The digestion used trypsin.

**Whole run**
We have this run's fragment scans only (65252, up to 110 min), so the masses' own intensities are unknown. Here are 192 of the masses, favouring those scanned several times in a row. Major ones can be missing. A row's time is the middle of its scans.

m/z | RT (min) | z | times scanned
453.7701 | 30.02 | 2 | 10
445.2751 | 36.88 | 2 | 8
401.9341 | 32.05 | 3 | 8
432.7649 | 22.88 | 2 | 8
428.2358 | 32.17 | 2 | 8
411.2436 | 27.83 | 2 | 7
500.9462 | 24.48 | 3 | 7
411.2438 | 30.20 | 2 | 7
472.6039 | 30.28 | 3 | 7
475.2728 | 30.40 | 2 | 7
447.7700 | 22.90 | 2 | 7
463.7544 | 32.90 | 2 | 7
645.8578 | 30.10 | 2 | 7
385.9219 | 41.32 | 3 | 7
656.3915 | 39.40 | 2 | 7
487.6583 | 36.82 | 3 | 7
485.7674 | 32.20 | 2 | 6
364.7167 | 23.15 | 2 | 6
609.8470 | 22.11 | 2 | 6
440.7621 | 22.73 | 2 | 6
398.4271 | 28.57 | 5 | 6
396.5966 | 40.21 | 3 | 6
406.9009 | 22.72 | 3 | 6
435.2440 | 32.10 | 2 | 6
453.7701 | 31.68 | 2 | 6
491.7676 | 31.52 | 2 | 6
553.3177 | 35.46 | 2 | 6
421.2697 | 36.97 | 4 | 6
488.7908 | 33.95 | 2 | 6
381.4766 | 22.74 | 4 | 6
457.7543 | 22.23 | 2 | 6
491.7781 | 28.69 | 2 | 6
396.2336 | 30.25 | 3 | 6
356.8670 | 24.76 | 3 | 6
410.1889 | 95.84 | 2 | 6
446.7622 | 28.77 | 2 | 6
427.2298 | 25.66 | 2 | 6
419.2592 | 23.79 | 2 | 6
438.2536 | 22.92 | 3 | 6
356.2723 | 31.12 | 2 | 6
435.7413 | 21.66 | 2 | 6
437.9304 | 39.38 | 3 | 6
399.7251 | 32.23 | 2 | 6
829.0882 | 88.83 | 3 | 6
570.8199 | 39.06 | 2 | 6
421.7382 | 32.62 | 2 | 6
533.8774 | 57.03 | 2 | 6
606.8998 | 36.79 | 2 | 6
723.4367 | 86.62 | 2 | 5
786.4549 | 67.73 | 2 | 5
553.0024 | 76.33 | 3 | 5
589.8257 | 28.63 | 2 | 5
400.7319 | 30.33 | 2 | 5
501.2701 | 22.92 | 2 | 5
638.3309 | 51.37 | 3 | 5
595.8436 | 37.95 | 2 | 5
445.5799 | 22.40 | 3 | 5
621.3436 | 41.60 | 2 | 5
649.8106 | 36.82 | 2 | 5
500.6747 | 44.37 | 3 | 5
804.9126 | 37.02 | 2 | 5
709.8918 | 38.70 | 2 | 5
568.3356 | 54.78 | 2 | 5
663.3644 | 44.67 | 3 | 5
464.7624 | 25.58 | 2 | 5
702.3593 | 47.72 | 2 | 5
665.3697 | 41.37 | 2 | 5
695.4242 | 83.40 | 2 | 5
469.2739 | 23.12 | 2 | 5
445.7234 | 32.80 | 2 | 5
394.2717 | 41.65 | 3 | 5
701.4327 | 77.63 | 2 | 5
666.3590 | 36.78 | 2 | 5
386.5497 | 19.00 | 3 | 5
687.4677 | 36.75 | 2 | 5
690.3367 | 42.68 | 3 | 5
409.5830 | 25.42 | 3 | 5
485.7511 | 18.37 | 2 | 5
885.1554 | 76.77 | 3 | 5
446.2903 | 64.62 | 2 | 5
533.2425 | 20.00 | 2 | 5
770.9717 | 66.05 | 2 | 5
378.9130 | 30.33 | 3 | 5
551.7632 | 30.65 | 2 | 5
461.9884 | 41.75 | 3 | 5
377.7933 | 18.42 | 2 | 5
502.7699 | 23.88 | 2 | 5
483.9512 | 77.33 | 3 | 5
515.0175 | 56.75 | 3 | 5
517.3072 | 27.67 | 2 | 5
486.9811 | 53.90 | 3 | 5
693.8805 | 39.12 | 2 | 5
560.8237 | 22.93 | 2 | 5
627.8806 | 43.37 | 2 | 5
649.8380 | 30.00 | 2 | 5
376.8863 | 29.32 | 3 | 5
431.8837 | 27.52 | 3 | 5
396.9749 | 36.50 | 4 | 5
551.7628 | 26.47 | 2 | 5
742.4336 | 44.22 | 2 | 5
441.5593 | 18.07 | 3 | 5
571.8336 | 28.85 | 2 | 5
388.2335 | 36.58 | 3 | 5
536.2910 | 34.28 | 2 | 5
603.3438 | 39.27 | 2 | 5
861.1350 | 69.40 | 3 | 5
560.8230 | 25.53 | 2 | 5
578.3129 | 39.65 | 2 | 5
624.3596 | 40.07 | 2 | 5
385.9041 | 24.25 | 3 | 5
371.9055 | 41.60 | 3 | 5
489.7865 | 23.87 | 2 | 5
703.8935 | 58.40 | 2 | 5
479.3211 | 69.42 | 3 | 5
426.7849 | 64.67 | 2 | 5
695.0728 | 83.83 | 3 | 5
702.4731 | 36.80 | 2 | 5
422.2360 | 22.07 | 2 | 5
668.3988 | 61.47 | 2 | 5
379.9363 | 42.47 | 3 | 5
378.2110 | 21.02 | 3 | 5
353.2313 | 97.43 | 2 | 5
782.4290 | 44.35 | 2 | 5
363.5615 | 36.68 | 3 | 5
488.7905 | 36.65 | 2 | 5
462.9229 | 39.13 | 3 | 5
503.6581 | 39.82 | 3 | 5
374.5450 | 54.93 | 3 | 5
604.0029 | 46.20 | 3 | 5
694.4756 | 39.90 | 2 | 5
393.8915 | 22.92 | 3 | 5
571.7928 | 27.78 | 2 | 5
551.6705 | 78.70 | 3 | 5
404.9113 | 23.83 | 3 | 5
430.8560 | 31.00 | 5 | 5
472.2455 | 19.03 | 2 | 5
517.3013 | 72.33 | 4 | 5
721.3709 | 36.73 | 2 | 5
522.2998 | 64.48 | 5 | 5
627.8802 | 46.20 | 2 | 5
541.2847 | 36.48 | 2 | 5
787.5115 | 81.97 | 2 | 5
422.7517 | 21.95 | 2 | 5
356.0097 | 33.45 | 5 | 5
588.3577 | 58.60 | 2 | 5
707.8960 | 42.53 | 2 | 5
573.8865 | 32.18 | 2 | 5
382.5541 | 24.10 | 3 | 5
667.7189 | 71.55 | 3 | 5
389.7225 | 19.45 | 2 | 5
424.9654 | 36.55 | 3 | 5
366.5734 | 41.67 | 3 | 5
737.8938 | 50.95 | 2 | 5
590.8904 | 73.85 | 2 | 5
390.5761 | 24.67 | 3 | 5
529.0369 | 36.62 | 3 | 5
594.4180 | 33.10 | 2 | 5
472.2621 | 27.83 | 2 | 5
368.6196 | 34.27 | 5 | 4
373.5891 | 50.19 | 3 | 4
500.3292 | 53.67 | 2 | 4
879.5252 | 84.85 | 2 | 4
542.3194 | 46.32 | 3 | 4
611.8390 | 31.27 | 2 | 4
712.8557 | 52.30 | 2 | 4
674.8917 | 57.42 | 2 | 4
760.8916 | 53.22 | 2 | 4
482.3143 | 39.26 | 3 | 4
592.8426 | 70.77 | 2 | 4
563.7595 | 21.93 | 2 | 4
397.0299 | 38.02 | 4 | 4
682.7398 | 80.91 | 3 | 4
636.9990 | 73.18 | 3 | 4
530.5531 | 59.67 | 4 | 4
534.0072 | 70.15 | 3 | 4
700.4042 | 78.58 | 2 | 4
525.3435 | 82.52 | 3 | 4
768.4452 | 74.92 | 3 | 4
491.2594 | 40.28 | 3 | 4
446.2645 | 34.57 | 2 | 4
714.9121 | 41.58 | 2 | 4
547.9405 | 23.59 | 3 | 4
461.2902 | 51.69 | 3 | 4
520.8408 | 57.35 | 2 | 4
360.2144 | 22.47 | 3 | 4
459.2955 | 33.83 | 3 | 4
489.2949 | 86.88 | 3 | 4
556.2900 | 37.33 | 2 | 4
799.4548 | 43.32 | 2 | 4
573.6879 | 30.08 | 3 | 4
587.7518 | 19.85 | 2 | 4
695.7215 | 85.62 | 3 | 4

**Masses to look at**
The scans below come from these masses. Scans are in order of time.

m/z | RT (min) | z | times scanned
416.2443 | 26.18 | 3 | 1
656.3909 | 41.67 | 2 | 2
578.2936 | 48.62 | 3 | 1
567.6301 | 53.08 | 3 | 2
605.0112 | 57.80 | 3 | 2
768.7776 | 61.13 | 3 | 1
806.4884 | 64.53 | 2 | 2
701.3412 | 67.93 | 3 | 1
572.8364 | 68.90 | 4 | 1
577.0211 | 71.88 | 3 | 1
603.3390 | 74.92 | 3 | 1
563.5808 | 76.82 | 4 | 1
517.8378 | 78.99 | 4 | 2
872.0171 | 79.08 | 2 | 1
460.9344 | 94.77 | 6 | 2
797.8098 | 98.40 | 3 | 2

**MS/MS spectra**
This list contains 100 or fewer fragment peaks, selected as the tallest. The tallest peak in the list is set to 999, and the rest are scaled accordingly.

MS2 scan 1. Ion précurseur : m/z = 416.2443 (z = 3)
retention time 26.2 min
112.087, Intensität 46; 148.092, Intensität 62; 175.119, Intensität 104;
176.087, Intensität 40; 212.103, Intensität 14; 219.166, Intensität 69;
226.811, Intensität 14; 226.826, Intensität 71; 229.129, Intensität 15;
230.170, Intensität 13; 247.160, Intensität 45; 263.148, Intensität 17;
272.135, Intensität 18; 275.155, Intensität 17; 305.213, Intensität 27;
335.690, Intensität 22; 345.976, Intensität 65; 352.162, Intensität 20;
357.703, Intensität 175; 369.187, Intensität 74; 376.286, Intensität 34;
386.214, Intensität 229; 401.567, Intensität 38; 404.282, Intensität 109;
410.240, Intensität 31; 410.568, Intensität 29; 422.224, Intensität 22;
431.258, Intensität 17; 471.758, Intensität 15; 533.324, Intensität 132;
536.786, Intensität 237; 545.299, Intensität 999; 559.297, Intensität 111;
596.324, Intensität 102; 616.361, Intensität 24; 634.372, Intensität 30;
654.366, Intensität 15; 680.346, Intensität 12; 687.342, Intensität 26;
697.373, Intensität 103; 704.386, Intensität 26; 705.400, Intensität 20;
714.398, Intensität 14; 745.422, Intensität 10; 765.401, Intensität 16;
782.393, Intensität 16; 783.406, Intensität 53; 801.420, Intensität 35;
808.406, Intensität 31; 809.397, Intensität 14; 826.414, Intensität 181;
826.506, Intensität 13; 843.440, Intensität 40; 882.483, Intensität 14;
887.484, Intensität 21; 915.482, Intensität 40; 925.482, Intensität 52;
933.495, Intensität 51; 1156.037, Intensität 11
Possible identities:
1) [+304.2071]-VQ[+0.9840]TARPNR	99%
Annotated peaks: [(175.12, "y1"), (386.21, "y3"), (714.40, "y6"), (357.70, "y6^2"), (843.44, "y7"), (422.22, "y7^2"), (404.28, "b1"), (533.32, "b2"), (634.37, "b3"), (431.26, "b5^2"), (272.14, "y2-NH3"), (369.19, "y3-NH3"), (263.15, "y4-NH3^2"), (596.32, "y5-NH3"), (697.37, "y6-NH3"), (826.41, "y7-NH3"), (616.36, "b3-H2O"), (376.29, "a1"), (410.24, "precursor-H2O^3"), (410.57, "precursor-NH3^3"), (112.09, "Imm-R-NH3"), (305.21, "intact tag")]

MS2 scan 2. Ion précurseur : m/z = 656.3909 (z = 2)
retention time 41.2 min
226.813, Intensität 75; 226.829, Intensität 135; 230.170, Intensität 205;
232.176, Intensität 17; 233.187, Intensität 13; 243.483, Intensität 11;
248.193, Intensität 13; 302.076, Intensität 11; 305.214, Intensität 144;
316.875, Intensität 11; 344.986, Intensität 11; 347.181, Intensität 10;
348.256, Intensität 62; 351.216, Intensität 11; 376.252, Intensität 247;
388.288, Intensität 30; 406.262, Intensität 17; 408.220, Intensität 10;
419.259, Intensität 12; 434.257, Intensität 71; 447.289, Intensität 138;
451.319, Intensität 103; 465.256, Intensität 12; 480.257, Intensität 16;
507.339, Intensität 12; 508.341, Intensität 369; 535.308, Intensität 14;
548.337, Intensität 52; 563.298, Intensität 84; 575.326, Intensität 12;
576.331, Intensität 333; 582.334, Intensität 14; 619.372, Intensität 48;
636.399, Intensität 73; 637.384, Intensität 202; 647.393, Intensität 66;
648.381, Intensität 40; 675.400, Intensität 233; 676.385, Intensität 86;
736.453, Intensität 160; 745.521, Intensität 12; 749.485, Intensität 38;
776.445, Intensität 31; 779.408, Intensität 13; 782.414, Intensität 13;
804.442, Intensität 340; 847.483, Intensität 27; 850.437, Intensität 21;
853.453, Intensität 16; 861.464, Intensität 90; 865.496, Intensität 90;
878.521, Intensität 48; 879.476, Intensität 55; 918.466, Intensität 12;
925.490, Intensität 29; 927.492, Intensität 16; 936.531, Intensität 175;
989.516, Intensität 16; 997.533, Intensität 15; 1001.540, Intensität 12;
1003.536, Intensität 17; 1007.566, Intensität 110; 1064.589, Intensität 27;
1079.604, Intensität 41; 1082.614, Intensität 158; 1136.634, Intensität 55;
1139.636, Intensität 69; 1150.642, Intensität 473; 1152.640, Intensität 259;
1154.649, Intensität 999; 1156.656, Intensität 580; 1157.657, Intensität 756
Possible identities:
1) [+304.2071]-AAEVEGK[+304.2071]	99%
Annotated peaks: [(451.32, "y1"), (508.34, "y2"), (637.38, "y3"), (736.45, "y4"), (865.50, "y5"), (936.53, "y6"), (376.25, "b1"), (447.29, "b2"), (576.33, "b3"), (675.40, "b4"), (804.44, "b5"), (861.46, "b6"), (619.37, "y3-H2O"), (847.48, "y5-H2O"), (348.26, "a1"), (548.34, "a3"), (776.45, "a5"), (647.39, "precursor-H2O^2"), (305.21, "intact tag")]

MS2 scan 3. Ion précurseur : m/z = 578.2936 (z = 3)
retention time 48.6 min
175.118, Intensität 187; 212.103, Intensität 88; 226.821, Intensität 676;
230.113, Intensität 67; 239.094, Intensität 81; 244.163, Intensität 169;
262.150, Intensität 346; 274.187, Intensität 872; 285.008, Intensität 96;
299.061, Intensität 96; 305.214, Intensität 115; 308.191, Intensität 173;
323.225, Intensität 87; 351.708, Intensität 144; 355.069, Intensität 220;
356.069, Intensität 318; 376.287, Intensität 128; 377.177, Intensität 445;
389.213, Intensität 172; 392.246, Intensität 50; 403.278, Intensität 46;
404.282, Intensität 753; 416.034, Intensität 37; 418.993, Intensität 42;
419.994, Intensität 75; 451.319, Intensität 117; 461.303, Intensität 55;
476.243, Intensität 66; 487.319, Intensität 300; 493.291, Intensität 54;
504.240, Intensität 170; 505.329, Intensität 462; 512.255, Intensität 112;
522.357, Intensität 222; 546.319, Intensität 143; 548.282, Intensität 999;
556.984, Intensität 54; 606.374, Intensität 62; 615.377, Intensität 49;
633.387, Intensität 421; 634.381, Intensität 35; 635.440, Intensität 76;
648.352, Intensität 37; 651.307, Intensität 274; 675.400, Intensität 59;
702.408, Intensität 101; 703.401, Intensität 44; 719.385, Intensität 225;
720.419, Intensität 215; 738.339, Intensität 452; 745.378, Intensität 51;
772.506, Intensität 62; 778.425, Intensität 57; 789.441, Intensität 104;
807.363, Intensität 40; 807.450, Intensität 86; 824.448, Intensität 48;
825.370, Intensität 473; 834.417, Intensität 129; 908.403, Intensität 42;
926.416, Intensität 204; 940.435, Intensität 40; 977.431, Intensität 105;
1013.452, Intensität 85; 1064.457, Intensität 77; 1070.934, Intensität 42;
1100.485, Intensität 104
Possible identities:
1) [+304.2071]-VTQSSTSSFDDVR	99%
Annotated peaks: [(175.12, "y1"), (274.19, "y2"), (389.21, "y3"), (504.24, "y4"), (651.31, "y5"), (738.34, "y6"), (825.37, "y7"), (926.42, "y8"), (1013.45, "y9"), (1100.49, "y10"), (404.28, "b1"), (505.33, "b2"), (633.39, "b3"), (720.42, "b4"), (807.45, "b5"), (807.36, "y7-H2O"), (908.40, "y8-H2O"), (487.32, "b2-H2O"), (615.38, "b3-H2O"), (702.41, "b4-H2O"), (789.44, "b5-H2O"), (376.29, "a1"), (212.10, "int TQ-H2O"), (230.11, "int TQ"), (305.21, "intact tag")]

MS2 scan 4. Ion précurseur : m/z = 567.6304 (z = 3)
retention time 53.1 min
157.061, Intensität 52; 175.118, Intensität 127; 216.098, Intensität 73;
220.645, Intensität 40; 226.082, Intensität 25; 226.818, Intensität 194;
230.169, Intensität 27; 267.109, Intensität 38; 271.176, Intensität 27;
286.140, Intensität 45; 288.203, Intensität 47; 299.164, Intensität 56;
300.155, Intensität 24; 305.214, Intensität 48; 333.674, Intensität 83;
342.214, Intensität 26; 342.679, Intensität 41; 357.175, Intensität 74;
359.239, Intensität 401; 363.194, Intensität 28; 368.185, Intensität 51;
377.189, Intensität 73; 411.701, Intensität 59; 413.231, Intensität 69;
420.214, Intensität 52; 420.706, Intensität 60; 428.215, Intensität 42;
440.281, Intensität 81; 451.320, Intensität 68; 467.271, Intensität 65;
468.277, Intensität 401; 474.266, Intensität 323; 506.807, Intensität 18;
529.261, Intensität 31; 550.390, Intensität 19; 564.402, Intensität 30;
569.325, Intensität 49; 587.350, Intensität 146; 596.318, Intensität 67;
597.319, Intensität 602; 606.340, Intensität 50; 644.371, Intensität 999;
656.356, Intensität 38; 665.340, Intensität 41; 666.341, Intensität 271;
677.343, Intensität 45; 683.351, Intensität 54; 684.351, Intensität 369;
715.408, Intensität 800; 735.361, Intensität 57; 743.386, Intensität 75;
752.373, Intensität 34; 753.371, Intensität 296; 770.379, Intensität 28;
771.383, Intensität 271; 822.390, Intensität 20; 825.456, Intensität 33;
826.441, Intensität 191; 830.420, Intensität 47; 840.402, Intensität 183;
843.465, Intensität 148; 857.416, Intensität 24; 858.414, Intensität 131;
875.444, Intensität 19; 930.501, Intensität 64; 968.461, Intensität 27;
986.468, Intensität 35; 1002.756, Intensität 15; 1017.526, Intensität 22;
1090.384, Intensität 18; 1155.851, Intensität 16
Possible identities:
1) [+304.2071]-YESSSQAGLDAIR	99%
Annotated peaks: [(175.12, "y1"), (288.20, "y2"), (359.24, "y3"), (474.27, "y4"), (587.35, "y5"), (644.37, "y6"), (715.41, "y7"), (843.47, "y8"), (930.50, "y9"), (1017.53, "y10"), (468.28, "b1"), (597.32, "b2"), (684.35, "b3"), (771.38, "b4"), (858.41, "b5"), (986.47, "b6"), (271.18, "y2-NH3"), (342.21, "y3-NH3"), (825.46, "y8-H2O"), (826.44, "y8-NH3"), (413.23, "y8-H2O^2"), (666.34, "b3-H2O"), (753.37, "b4-H2O"), (840.40, "b5-H2O"), (968.46, "b6-H2O"), (440.28, "a1"), (569.33, "a2"), (656.36, "a3"), (743.39, "a4"), (830.42, "a5"), (216.10, "int SQ"), (286.14, "int GLD"), (300.16, "int LDA"), (357.18, "int AGLD"), (305.21, "intact tag")]

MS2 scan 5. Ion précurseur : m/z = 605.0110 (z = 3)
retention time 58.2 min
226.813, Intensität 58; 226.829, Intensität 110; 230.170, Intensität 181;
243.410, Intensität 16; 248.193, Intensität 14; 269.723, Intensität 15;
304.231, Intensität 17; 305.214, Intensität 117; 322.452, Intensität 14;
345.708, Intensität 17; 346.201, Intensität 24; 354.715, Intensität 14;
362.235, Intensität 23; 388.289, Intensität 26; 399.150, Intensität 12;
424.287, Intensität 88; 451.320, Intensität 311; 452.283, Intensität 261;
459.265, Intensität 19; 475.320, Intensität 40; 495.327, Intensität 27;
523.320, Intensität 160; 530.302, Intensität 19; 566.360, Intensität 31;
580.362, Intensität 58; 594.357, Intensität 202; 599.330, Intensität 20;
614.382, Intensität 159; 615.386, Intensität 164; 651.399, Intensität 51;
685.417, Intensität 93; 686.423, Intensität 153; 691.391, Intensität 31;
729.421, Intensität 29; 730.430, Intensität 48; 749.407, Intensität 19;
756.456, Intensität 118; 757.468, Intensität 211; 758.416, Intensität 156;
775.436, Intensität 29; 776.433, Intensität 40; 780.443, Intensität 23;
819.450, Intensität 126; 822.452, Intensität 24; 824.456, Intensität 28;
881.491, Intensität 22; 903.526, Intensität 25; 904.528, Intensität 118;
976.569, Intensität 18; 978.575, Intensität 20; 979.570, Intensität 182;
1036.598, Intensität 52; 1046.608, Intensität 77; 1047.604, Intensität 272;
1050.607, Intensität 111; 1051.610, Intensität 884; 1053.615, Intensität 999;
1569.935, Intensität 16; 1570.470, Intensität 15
Possible identities:
1) [+304.2071]-GIESQITEAEK[+304.2071]	90%
Annotated peaks: [(451.32, "y1"), (580.36, "y2"), (651.40, "y3"), (780.44, "y4"), (881.49, "y5"), (362.24, "b1"), (475.32, "b2"), (691.39, "b4"), (819.45, "b5"), (976.57, "y6-H2O"), (599.33, "precursor-NH3^3"), (305.21, "intact tag")]

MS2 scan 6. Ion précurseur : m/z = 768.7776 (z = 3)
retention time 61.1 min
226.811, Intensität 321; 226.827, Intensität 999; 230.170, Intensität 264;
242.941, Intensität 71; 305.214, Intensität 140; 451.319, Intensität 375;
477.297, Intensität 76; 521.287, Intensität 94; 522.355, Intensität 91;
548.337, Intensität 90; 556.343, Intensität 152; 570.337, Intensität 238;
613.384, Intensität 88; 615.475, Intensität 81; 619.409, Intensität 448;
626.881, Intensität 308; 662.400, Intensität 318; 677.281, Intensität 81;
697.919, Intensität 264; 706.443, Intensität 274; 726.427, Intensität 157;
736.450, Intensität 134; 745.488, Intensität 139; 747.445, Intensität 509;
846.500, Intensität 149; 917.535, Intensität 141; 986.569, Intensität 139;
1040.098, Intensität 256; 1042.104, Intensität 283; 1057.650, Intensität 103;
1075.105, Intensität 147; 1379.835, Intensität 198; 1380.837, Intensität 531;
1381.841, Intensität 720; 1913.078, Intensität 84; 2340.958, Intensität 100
Possible identities:
1) [+304.2071]-TDK[+304.2071]WLAAGM[+15.9949]SPAK[+304.2071]	99%
Annotated peaks: [(451.32, "y1"), (522.36, "y2"), (619.41, "y3"), (706.44, "y4"), (521.29, "b2"), (477.30, "b3^2"), (570.34, "b4^2"), (626.88, "b5^2"), (662.40, "b6^2"), (697.92, "b7^2"), (726.43, "b8^2"), (846.50, "y6-CH4SO"), (917.54, "y7-CH4SO"), (747.45, "precursor-CH4SO^3"), (305.21, "intact tag")]

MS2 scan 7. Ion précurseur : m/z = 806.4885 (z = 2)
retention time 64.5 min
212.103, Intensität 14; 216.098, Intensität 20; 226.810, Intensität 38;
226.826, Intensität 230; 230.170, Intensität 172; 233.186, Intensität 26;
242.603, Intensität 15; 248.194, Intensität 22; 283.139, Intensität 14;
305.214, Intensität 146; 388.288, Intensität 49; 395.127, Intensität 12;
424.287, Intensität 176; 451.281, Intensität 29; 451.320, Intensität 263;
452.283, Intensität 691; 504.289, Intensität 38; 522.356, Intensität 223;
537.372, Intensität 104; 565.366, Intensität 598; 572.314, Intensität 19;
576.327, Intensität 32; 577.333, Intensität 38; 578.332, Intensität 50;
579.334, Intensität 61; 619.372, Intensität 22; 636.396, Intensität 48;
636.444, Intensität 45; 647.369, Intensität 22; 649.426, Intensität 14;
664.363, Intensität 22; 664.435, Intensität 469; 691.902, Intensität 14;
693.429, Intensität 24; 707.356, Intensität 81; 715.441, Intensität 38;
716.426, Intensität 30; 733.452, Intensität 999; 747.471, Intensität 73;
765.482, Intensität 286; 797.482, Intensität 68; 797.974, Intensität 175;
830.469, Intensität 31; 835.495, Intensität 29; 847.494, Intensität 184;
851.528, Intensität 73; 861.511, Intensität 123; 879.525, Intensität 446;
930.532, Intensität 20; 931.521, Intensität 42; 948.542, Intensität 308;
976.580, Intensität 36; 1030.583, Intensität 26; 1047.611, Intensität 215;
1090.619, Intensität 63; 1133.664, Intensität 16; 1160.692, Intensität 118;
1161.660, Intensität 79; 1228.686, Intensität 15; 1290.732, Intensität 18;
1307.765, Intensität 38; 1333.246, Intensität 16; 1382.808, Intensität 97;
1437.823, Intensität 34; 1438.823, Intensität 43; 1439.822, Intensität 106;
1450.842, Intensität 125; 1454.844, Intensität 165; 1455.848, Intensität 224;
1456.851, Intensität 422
Possible identities:
1) [+304.2071]-FIVTNPNAK[+304.2071]	99%
Annotated peaks: [(451.32, "y1"), (522.36, "y2"), (636.40, "y3"), (733.45, "y4"), (847.49, "y5"), (948.54, "y6"), (1047.61, "y7"), (1160.69, "y8"), (452.28, "b1"), (565.37, "b2"), (664.44, "b3"), (765.48, "b4"), (879.53, "b5"), (976.58, "b6"), (1090.62, "b7"), (1161.66, "b8"), (619.37, "y3-NH3"), (715.44, "y4-H2O"), (716.43, "y4-NH3"), (830.47, "y5-NH3"), (930.53, "y6-H2O"), (931.52, "y6-NH3"), (1030.58, "y7-NH3"), (747.47, "b4-H2O"), (861.51, "b5-H2O"), (424.29, "a1"), (537.37, "a2"), (636.44, "a3"), (851.53, "a5"), (1133.66, "a8"), (797.48, "precursor-H2O^2"), (797.97, "precursor-NH3^2"), (212.10, "int NP"), (216.10, "int TN"), (283.14, "int PNA"), (305.21, "intact tag")]

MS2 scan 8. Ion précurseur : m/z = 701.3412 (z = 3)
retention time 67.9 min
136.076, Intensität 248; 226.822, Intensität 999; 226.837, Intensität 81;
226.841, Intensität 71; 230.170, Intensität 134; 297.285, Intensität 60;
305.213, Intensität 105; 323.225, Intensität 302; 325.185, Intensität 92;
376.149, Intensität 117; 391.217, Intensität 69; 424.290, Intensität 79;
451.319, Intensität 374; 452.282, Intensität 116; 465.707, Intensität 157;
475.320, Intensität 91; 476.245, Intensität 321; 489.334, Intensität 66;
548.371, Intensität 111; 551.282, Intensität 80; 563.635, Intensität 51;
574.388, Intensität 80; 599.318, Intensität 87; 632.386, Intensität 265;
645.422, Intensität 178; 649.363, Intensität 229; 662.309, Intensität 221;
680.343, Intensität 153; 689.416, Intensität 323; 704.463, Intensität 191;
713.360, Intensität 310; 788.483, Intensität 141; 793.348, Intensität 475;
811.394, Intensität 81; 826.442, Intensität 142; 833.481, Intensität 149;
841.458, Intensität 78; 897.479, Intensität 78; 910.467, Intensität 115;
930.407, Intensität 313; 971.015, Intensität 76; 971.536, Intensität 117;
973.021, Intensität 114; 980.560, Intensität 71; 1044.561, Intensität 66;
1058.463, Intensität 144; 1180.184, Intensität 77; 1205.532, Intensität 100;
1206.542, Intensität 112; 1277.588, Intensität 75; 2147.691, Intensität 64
Possible identities:
1) [+304.2071]-FM[+15.9949]NLAFQHMADTAER	99%
Annotated peaks: [(476.25, "y4"), (662.31, "y6"), (793.35, "y7"), (930.41, "y8"), (465.71, "y8^2"), (1058.46, "y9"), (1205.53, "y10"), (452.28, "b1"), (599.32, "b2"), (713.36, "b3"), (826.44, "b4"), (897.48, "b5"), (649.36, "b3-CH4SO"), (833.48, "b5-CH4SO"), (424.29, "a1"), (305.21, "intact tag"), (1206.54, "y10+i")]

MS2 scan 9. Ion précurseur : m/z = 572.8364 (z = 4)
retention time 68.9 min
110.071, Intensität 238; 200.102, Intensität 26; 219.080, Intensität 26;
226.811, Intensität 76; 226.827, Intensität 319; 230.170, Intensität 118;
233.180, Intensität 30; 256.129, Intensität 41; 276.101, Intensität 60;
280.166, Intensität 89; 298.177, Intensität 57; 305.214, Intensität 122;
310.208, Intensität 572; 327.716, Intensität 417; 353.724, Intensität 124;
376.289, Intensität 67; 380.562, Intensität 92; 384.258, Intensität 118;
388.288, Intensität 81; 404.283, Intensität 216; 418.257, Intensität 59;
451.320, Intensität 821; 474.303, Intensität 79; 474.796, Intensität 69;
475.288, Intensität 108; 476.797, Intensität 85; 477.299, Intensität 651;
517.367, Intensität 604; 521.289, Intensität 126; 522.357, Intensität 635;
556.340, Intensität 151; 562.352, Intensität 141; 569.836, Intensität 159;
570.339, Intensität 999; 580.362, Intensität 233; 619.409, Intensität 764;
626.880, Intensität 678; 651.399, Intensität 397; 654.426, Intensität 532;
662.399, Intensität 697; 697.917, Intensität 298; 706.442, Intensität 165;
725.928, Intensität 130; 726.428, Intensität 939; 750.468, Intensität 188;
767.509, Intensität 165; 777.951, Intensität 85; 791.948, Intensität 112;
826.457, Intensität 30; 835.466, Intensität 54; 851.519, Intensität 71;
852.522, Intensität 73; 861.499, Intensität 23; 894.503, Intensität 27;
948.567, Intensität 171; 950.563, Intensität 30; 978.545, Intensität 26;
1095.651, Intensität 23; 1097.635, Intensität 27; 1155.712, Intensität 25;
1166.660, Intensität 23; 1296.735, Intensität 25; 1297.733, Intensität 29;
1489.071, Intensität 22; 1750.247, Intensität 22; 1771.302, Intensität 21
Against scan 6, this peptide measures about 15.99 Da lighter. Recurring here: that scan's b5^2, b6^2, b7^2, b8^2, y1, y2, y3 and y4.
Possible identities:
1) [+304.2071]-TDK[+304.2071]WLAAGMSPAK[+304.2071]	99%
Annotated peaks: [(451.32, "y1"), (522.36, "y2"), (619.41, "y3"), (310.21, "y3^2"), (706.44, "y4"), (353.72, "y4^2"), (894.50, "y6"), (521.29, "b2"), (477.30, "b3^2"), (570.34, "b4^2"), (626.88, "b5^2"), (662.40, "b6^2"), (697.92, "b7^2"), (726.43, "b8^2"), (791.95, "b9^2"), (835.47, "b10^2"), (826.46, "b10-H2O^2"), (200.10, "int AAG"), (219.08, "int MS"), (256.13, "int SPA"), (276.10, "int GMS"), (305.21, "intact tag")]
Further peaks fit a co-eluting peptide: [+304.2071]-VLHLPTVAEK[+304.2071] (3+, m/z 572.36): b2 517.37, y2 580.36, y3 651.40, b3 654.43, y4 750.47, b4 767.51, y5 851.52, y6 948.57

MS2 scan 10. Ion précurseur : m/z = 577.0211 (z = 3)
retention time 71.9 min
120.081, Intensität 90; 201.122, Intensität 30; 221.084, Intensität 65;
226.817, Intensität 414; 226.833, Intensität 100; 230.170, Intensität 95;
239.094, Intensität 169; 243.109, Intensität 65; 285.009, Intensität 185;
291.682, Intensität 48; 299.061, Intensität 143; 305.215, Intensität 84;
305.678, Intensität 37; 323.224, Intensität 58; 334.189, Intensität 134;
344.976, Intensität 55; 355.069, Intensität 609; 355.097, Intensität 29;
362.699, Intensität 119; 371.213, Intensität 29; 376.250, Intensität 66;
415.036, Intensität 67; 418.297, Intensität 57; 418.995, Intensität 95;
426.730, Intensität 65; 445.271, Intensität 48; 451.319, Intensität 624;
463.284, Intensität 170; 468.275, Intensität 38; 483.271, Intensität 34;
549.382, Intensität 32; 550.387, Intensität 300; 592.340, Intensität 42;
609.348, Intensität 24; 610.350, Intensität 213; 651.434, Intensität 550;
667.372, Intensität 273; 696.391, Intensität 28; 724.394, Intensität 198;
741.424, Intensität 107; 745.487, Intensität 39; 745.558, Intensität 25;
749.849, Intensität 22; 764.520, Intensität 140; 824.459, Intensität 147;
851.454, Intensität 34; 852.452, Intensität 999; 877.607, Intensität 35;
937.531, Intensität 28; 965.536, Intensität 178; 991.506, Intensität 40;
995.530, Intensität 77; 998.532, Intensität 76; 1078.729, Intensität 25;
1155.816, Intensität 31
Possible identities:
1) [+304.2071]-ASFGGQIITVK[+304.2071]	99%
Annotated peaks: [(451.32, "y1"), (550.39, "y2"), (651.43, "y3"), (764.52, "y4"), (877.61, "y5"), (376.25, "b1"), (463.28, "b2"), (610.35, "b3"), (667.37, "b4"), (724.39, "b5"), (852.45, "b6"), (965.54, "b7"), (445.27, "b2-H2O"), (592.34, "b3-H2O"), (824.46, "a6"), (201.12, "int TV"), (243.11, "int GGQ"), (120.08, "Imm-F"), (305.22, "intact tag")]

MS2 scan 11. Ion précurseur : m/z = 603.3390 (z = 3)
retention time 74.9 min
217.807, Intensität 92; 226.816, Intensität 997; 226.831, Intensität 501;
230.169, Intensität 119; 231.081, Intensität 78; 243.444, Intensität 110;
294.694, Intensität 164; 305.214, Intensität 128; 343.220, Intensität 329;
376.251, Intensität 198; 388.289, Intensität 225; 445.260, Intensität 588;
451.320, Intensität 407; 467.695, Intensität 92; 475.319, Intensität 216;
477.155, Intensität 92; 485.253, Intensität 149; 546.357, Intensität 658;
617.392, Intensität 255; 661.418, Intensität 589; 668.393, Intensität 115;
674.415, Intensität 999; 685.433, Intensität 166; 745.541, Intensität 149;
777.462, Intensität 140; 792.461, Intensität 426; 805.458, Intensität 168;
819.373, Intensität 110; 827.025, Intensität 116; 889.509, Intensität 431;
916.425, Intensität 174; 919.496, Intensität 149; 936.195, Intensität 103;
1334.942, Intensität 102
Possible identities:
1) [+304.2071]-AVAAGMNPMD[-18.0106]LK[+304.2071]	90%
Annotated peaks: [(451.32, "y1"), (661.42, "y3"), (792.46, "y4"), (889.51, "y5"), (445.26, "y5^2"), (376.25, "b1"), (475.32, "b2"), (546.36, "b3"), (617.39, "b4"), (674.42, "b5"), (805.46, "b6"), (919.50, "b7"), (777.46, "a6"), (305.21, "intact tag")]

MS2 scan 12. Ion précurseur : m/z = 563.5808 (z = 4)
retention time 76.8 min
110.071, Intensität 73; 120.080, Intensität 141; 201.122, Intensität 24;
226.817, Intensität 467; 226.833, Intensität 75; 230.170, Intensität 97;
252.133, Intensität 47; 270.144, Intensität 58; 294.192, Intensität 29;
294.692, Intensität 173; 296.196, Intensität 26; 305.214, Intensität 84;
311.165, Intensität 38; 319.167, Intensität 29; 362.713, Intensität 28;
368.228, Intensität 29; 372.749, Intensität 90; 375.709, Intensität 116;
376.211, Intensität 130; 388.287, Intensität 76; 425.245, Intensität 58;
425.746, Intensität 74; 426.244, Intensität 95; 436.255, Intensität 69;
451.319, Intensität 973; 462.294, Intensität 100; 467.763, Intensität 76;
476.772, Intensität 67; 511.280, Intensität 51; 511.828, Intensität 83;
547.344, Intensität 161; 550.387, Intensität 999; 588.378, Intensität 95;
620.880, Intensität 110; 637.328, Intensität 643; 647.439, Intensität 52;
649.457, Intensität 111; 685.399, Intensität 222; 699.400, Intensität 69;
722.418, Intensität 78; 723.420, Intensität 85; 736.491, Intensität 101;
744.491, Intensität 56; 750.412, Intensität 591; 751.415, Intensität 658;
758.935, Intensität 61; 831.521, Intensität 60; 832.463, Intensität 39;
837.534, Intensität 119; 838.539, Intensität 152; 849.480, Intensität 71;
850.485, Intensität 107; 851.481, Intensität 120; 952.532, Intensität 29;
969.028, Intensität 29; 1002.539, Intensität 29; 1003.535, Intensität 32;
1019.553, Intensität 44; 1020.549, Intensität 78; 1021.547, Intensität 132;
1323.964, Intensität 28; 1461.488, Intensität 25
Possible identities:
1) [+304.2071]-K[+304.2071]ADVAFEFFHK[+304.2071]	99%
Annotated peaks: [(451.32, "y1"), (588.38, "y2"), (294.69, "y2^2"), (368.23, "y3^2"), (462.29, "b3^2"), (511.83, "b4^2"), (547.34, "b5^2"), (620.88, "b6^2"), (685.40, "b7^2"), (758.94, "b8^2"), (832.46, "b9^2"), (110.07, "Imm-H"), (120.08, "Imm-F"), (305.21, "intact tag")]

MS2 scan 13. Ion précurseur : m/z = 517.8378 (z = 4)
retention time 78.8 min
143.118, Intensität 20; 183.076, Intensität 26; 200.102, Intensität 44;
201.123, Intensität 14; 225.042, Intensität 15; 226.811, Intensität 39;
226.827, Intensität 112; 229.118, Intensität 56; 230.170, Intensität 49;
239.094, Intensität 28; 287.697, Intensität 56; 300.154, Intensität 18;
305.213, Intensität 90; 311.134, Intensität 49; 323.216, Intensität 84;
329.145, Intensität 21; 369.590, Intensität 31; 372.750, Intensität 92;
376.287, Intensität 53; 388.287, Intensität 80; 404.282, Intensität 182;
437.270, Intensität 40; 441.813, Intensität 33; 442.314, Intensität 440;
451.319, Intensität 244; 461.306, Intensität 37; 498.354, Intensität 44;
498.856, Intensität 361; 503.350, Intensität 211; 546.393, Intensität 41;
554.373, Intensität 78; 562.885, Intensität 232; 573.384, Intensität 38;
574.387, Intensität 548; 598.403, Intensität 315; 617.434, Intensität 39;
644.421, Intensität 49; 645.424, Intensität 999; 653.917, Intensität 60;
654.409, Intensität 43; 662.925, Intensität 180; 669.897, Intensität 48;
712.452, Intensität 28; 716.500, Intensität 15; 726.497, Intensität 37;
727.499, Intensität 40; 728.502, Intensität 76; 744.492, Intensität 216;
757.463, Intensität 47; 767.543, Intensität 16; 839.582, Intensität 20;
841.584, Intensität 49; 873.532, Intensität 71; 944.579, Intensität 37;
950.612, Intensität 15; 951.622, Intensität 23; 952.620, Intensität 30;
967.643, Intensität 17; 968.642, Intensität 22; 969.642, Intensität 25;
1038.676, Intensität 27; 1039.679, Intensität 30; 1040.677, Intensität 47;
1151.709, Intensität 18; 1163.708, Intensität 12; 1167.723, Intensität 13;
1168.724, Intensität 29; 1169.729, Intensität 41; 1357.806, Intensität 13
Possible identities:
1) [+304.2071]-VVAAVEAQLK[+304.2071]K[+304.2071]	99%
Annotated peaks: [(451.32, "y1"), (442.31, "y2^2"), (498.86, "y3^2"), (562.89, "y4^2"), (598.40, "y5^2"), (662.93, "y6^2"), (712.45, "y7^2"), (404.28, "b1"), (503.35, "b2"), (574.39, "b3"), (645.42, "b4"), (744.49, "b5"), (873.53, "b6"), (944.58, "b7"), (554.37, "y4-NH3^2"), (653.92, "y6-H2O^2"), (654.41, "y6-NH3^2"), (376.29, "a1"), (546.39, "a3"), (617.43, "a4"), (716.50, "a5"), (200.10, "int AQ"), (201.12, "int VE-CO"), (229.12, "int VE"), (300.15, "int AVE"), (311.13, "int EAQ-H2O"), (329.15, "int EAQ"), (305.21, "intact tag")]

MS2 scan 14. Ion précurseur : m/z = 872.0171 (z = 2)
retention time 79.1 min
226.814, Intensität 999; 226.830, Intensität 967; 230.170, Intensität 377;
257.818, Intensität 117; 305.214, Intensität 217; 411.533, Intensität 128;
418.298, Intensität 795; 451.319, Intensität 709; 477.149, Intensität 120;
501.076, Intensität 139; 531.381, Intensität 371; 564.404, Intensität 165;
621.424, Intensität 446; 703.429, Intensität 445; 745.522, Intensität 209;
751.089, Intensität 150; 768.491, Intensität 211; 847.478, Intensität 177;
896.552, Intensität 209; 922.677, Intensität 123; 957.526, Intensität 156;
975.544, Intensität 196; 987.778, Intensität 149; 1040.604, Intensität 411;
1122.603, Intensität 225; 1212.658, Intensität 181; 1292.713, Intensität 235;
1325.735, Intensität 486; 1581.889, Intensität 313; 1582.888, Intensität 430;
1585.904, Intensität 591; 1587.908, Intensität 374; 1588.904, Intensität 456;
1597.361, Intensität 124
Possible identities:
1) [+304.2071]-LLGDGSQFGIK[+304.2071]	99%
Annotated peaks: [(451.32, "y1"), (564.40, "y2"), (621.42, "y3"), (768.49, "y4"), (896.55, "y5"), (1040.60, "y7"), (1212.66, "y9"), (1325.74, "y10"), (418.30, "b1"), (531.38, "b2"), (703.43, "b4"), (847.48, "b6"), (975.54, "b7"), (1122.60, "b8"), (1292.71, "b10"), (957.53, "b7-H2O"), (305.21, "intact tag")]

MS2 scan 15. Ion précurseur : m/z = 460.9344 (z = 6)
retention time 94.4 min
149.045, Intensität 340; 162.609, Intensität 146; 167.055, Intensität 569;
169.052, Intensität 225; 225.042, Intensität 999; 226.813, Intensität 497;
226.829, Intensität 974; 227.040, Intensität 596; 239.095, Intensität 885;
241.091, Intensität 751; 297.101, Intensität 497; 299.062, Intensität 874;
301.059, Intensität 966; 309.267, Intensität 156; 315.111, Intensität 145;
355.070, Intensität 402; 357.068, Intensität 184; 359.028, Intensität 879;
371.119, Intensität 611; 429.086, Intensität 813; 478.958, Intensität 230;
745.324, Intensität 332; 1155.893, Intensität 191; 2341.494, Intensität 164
Possible identities: unidentified

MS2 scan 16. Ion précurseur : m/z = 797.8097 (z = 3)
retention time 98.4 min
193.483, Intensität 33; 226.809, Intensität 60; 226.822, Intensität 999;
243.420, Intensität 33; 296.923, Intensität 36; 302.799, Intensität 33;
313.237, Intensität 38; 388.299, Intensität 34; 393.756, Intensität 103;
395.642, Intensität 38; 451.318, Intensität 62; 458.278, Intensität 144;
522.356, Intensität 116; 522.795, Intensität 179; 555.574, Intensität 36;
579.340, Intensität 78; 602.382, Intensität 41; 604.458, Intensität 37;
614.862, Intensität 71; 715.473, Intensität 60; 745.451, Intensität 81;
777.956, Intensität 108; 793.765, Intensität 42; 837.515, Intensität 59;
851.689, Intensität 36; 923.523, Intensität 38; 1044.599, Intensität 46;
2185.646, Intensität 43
Possible identities:
1) [+304.2071]-TPVLAEELAVNLMAIAK[+304.2071]	90%
Annotated peaks: [(451.32, "y1"), (522.36, "y2"), (837.52, "y5"), (602.38, "b3"), (715.47, "b4"), (1044.60, "b7")]

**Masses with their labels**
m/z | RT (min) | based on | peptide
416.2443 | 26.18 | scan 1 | [+304.2071]-VQ[+0.9840]TARPNR
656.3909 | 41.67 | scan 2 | [+304.2071]-AAEVEGK[+304.2071]
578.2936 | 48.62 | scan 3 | [+304.2071]-VTQSSTSSFDDVR
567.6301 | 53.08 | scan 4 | [+304.2071]-YESSSQAGLDAIR
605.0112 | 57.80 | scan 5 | [+304.2071]-GIESQITEAEK[+304.2071]
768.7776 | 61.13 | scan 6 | [+304.2071]-TDK[+304.2071]WLAAGM[+15.9949]SPAK[+304.2071]
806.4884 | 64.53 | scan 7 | [+304.2071]-FIVTNPNAK[+304.2071]
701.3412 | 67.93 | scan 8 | [+304.2071]-FM[+15.9949]NLAFQHMADTAER
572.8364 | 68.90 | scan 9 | [+304.2071]-TDK[+304.2071]WLAAGMSPAK[+304.2071]
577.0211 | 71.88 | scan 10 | [+304.2071]-ASFGGQIITVK[+304.2071]
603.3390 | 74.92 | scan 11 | [+304.2071]-AVAAGMNPMD[-18.0106]LK[+304.2071]
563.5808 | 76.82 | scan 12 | [+304.2071]-K[+304.2071]ADVAFEFFHK[+304.2071]
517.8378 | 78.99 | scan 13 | [+304.2071]-VVAAVEAQLK[+304.2071]K[+304.2071]
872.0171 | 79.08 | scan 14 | [+304.2071]-LLGDGSQFGIK[+304.2071]
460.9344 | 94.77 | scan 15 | unlabelled
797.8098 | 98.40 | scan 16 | [+304.2071]-TPVLAEELAVNLMAIAK[+304.2071]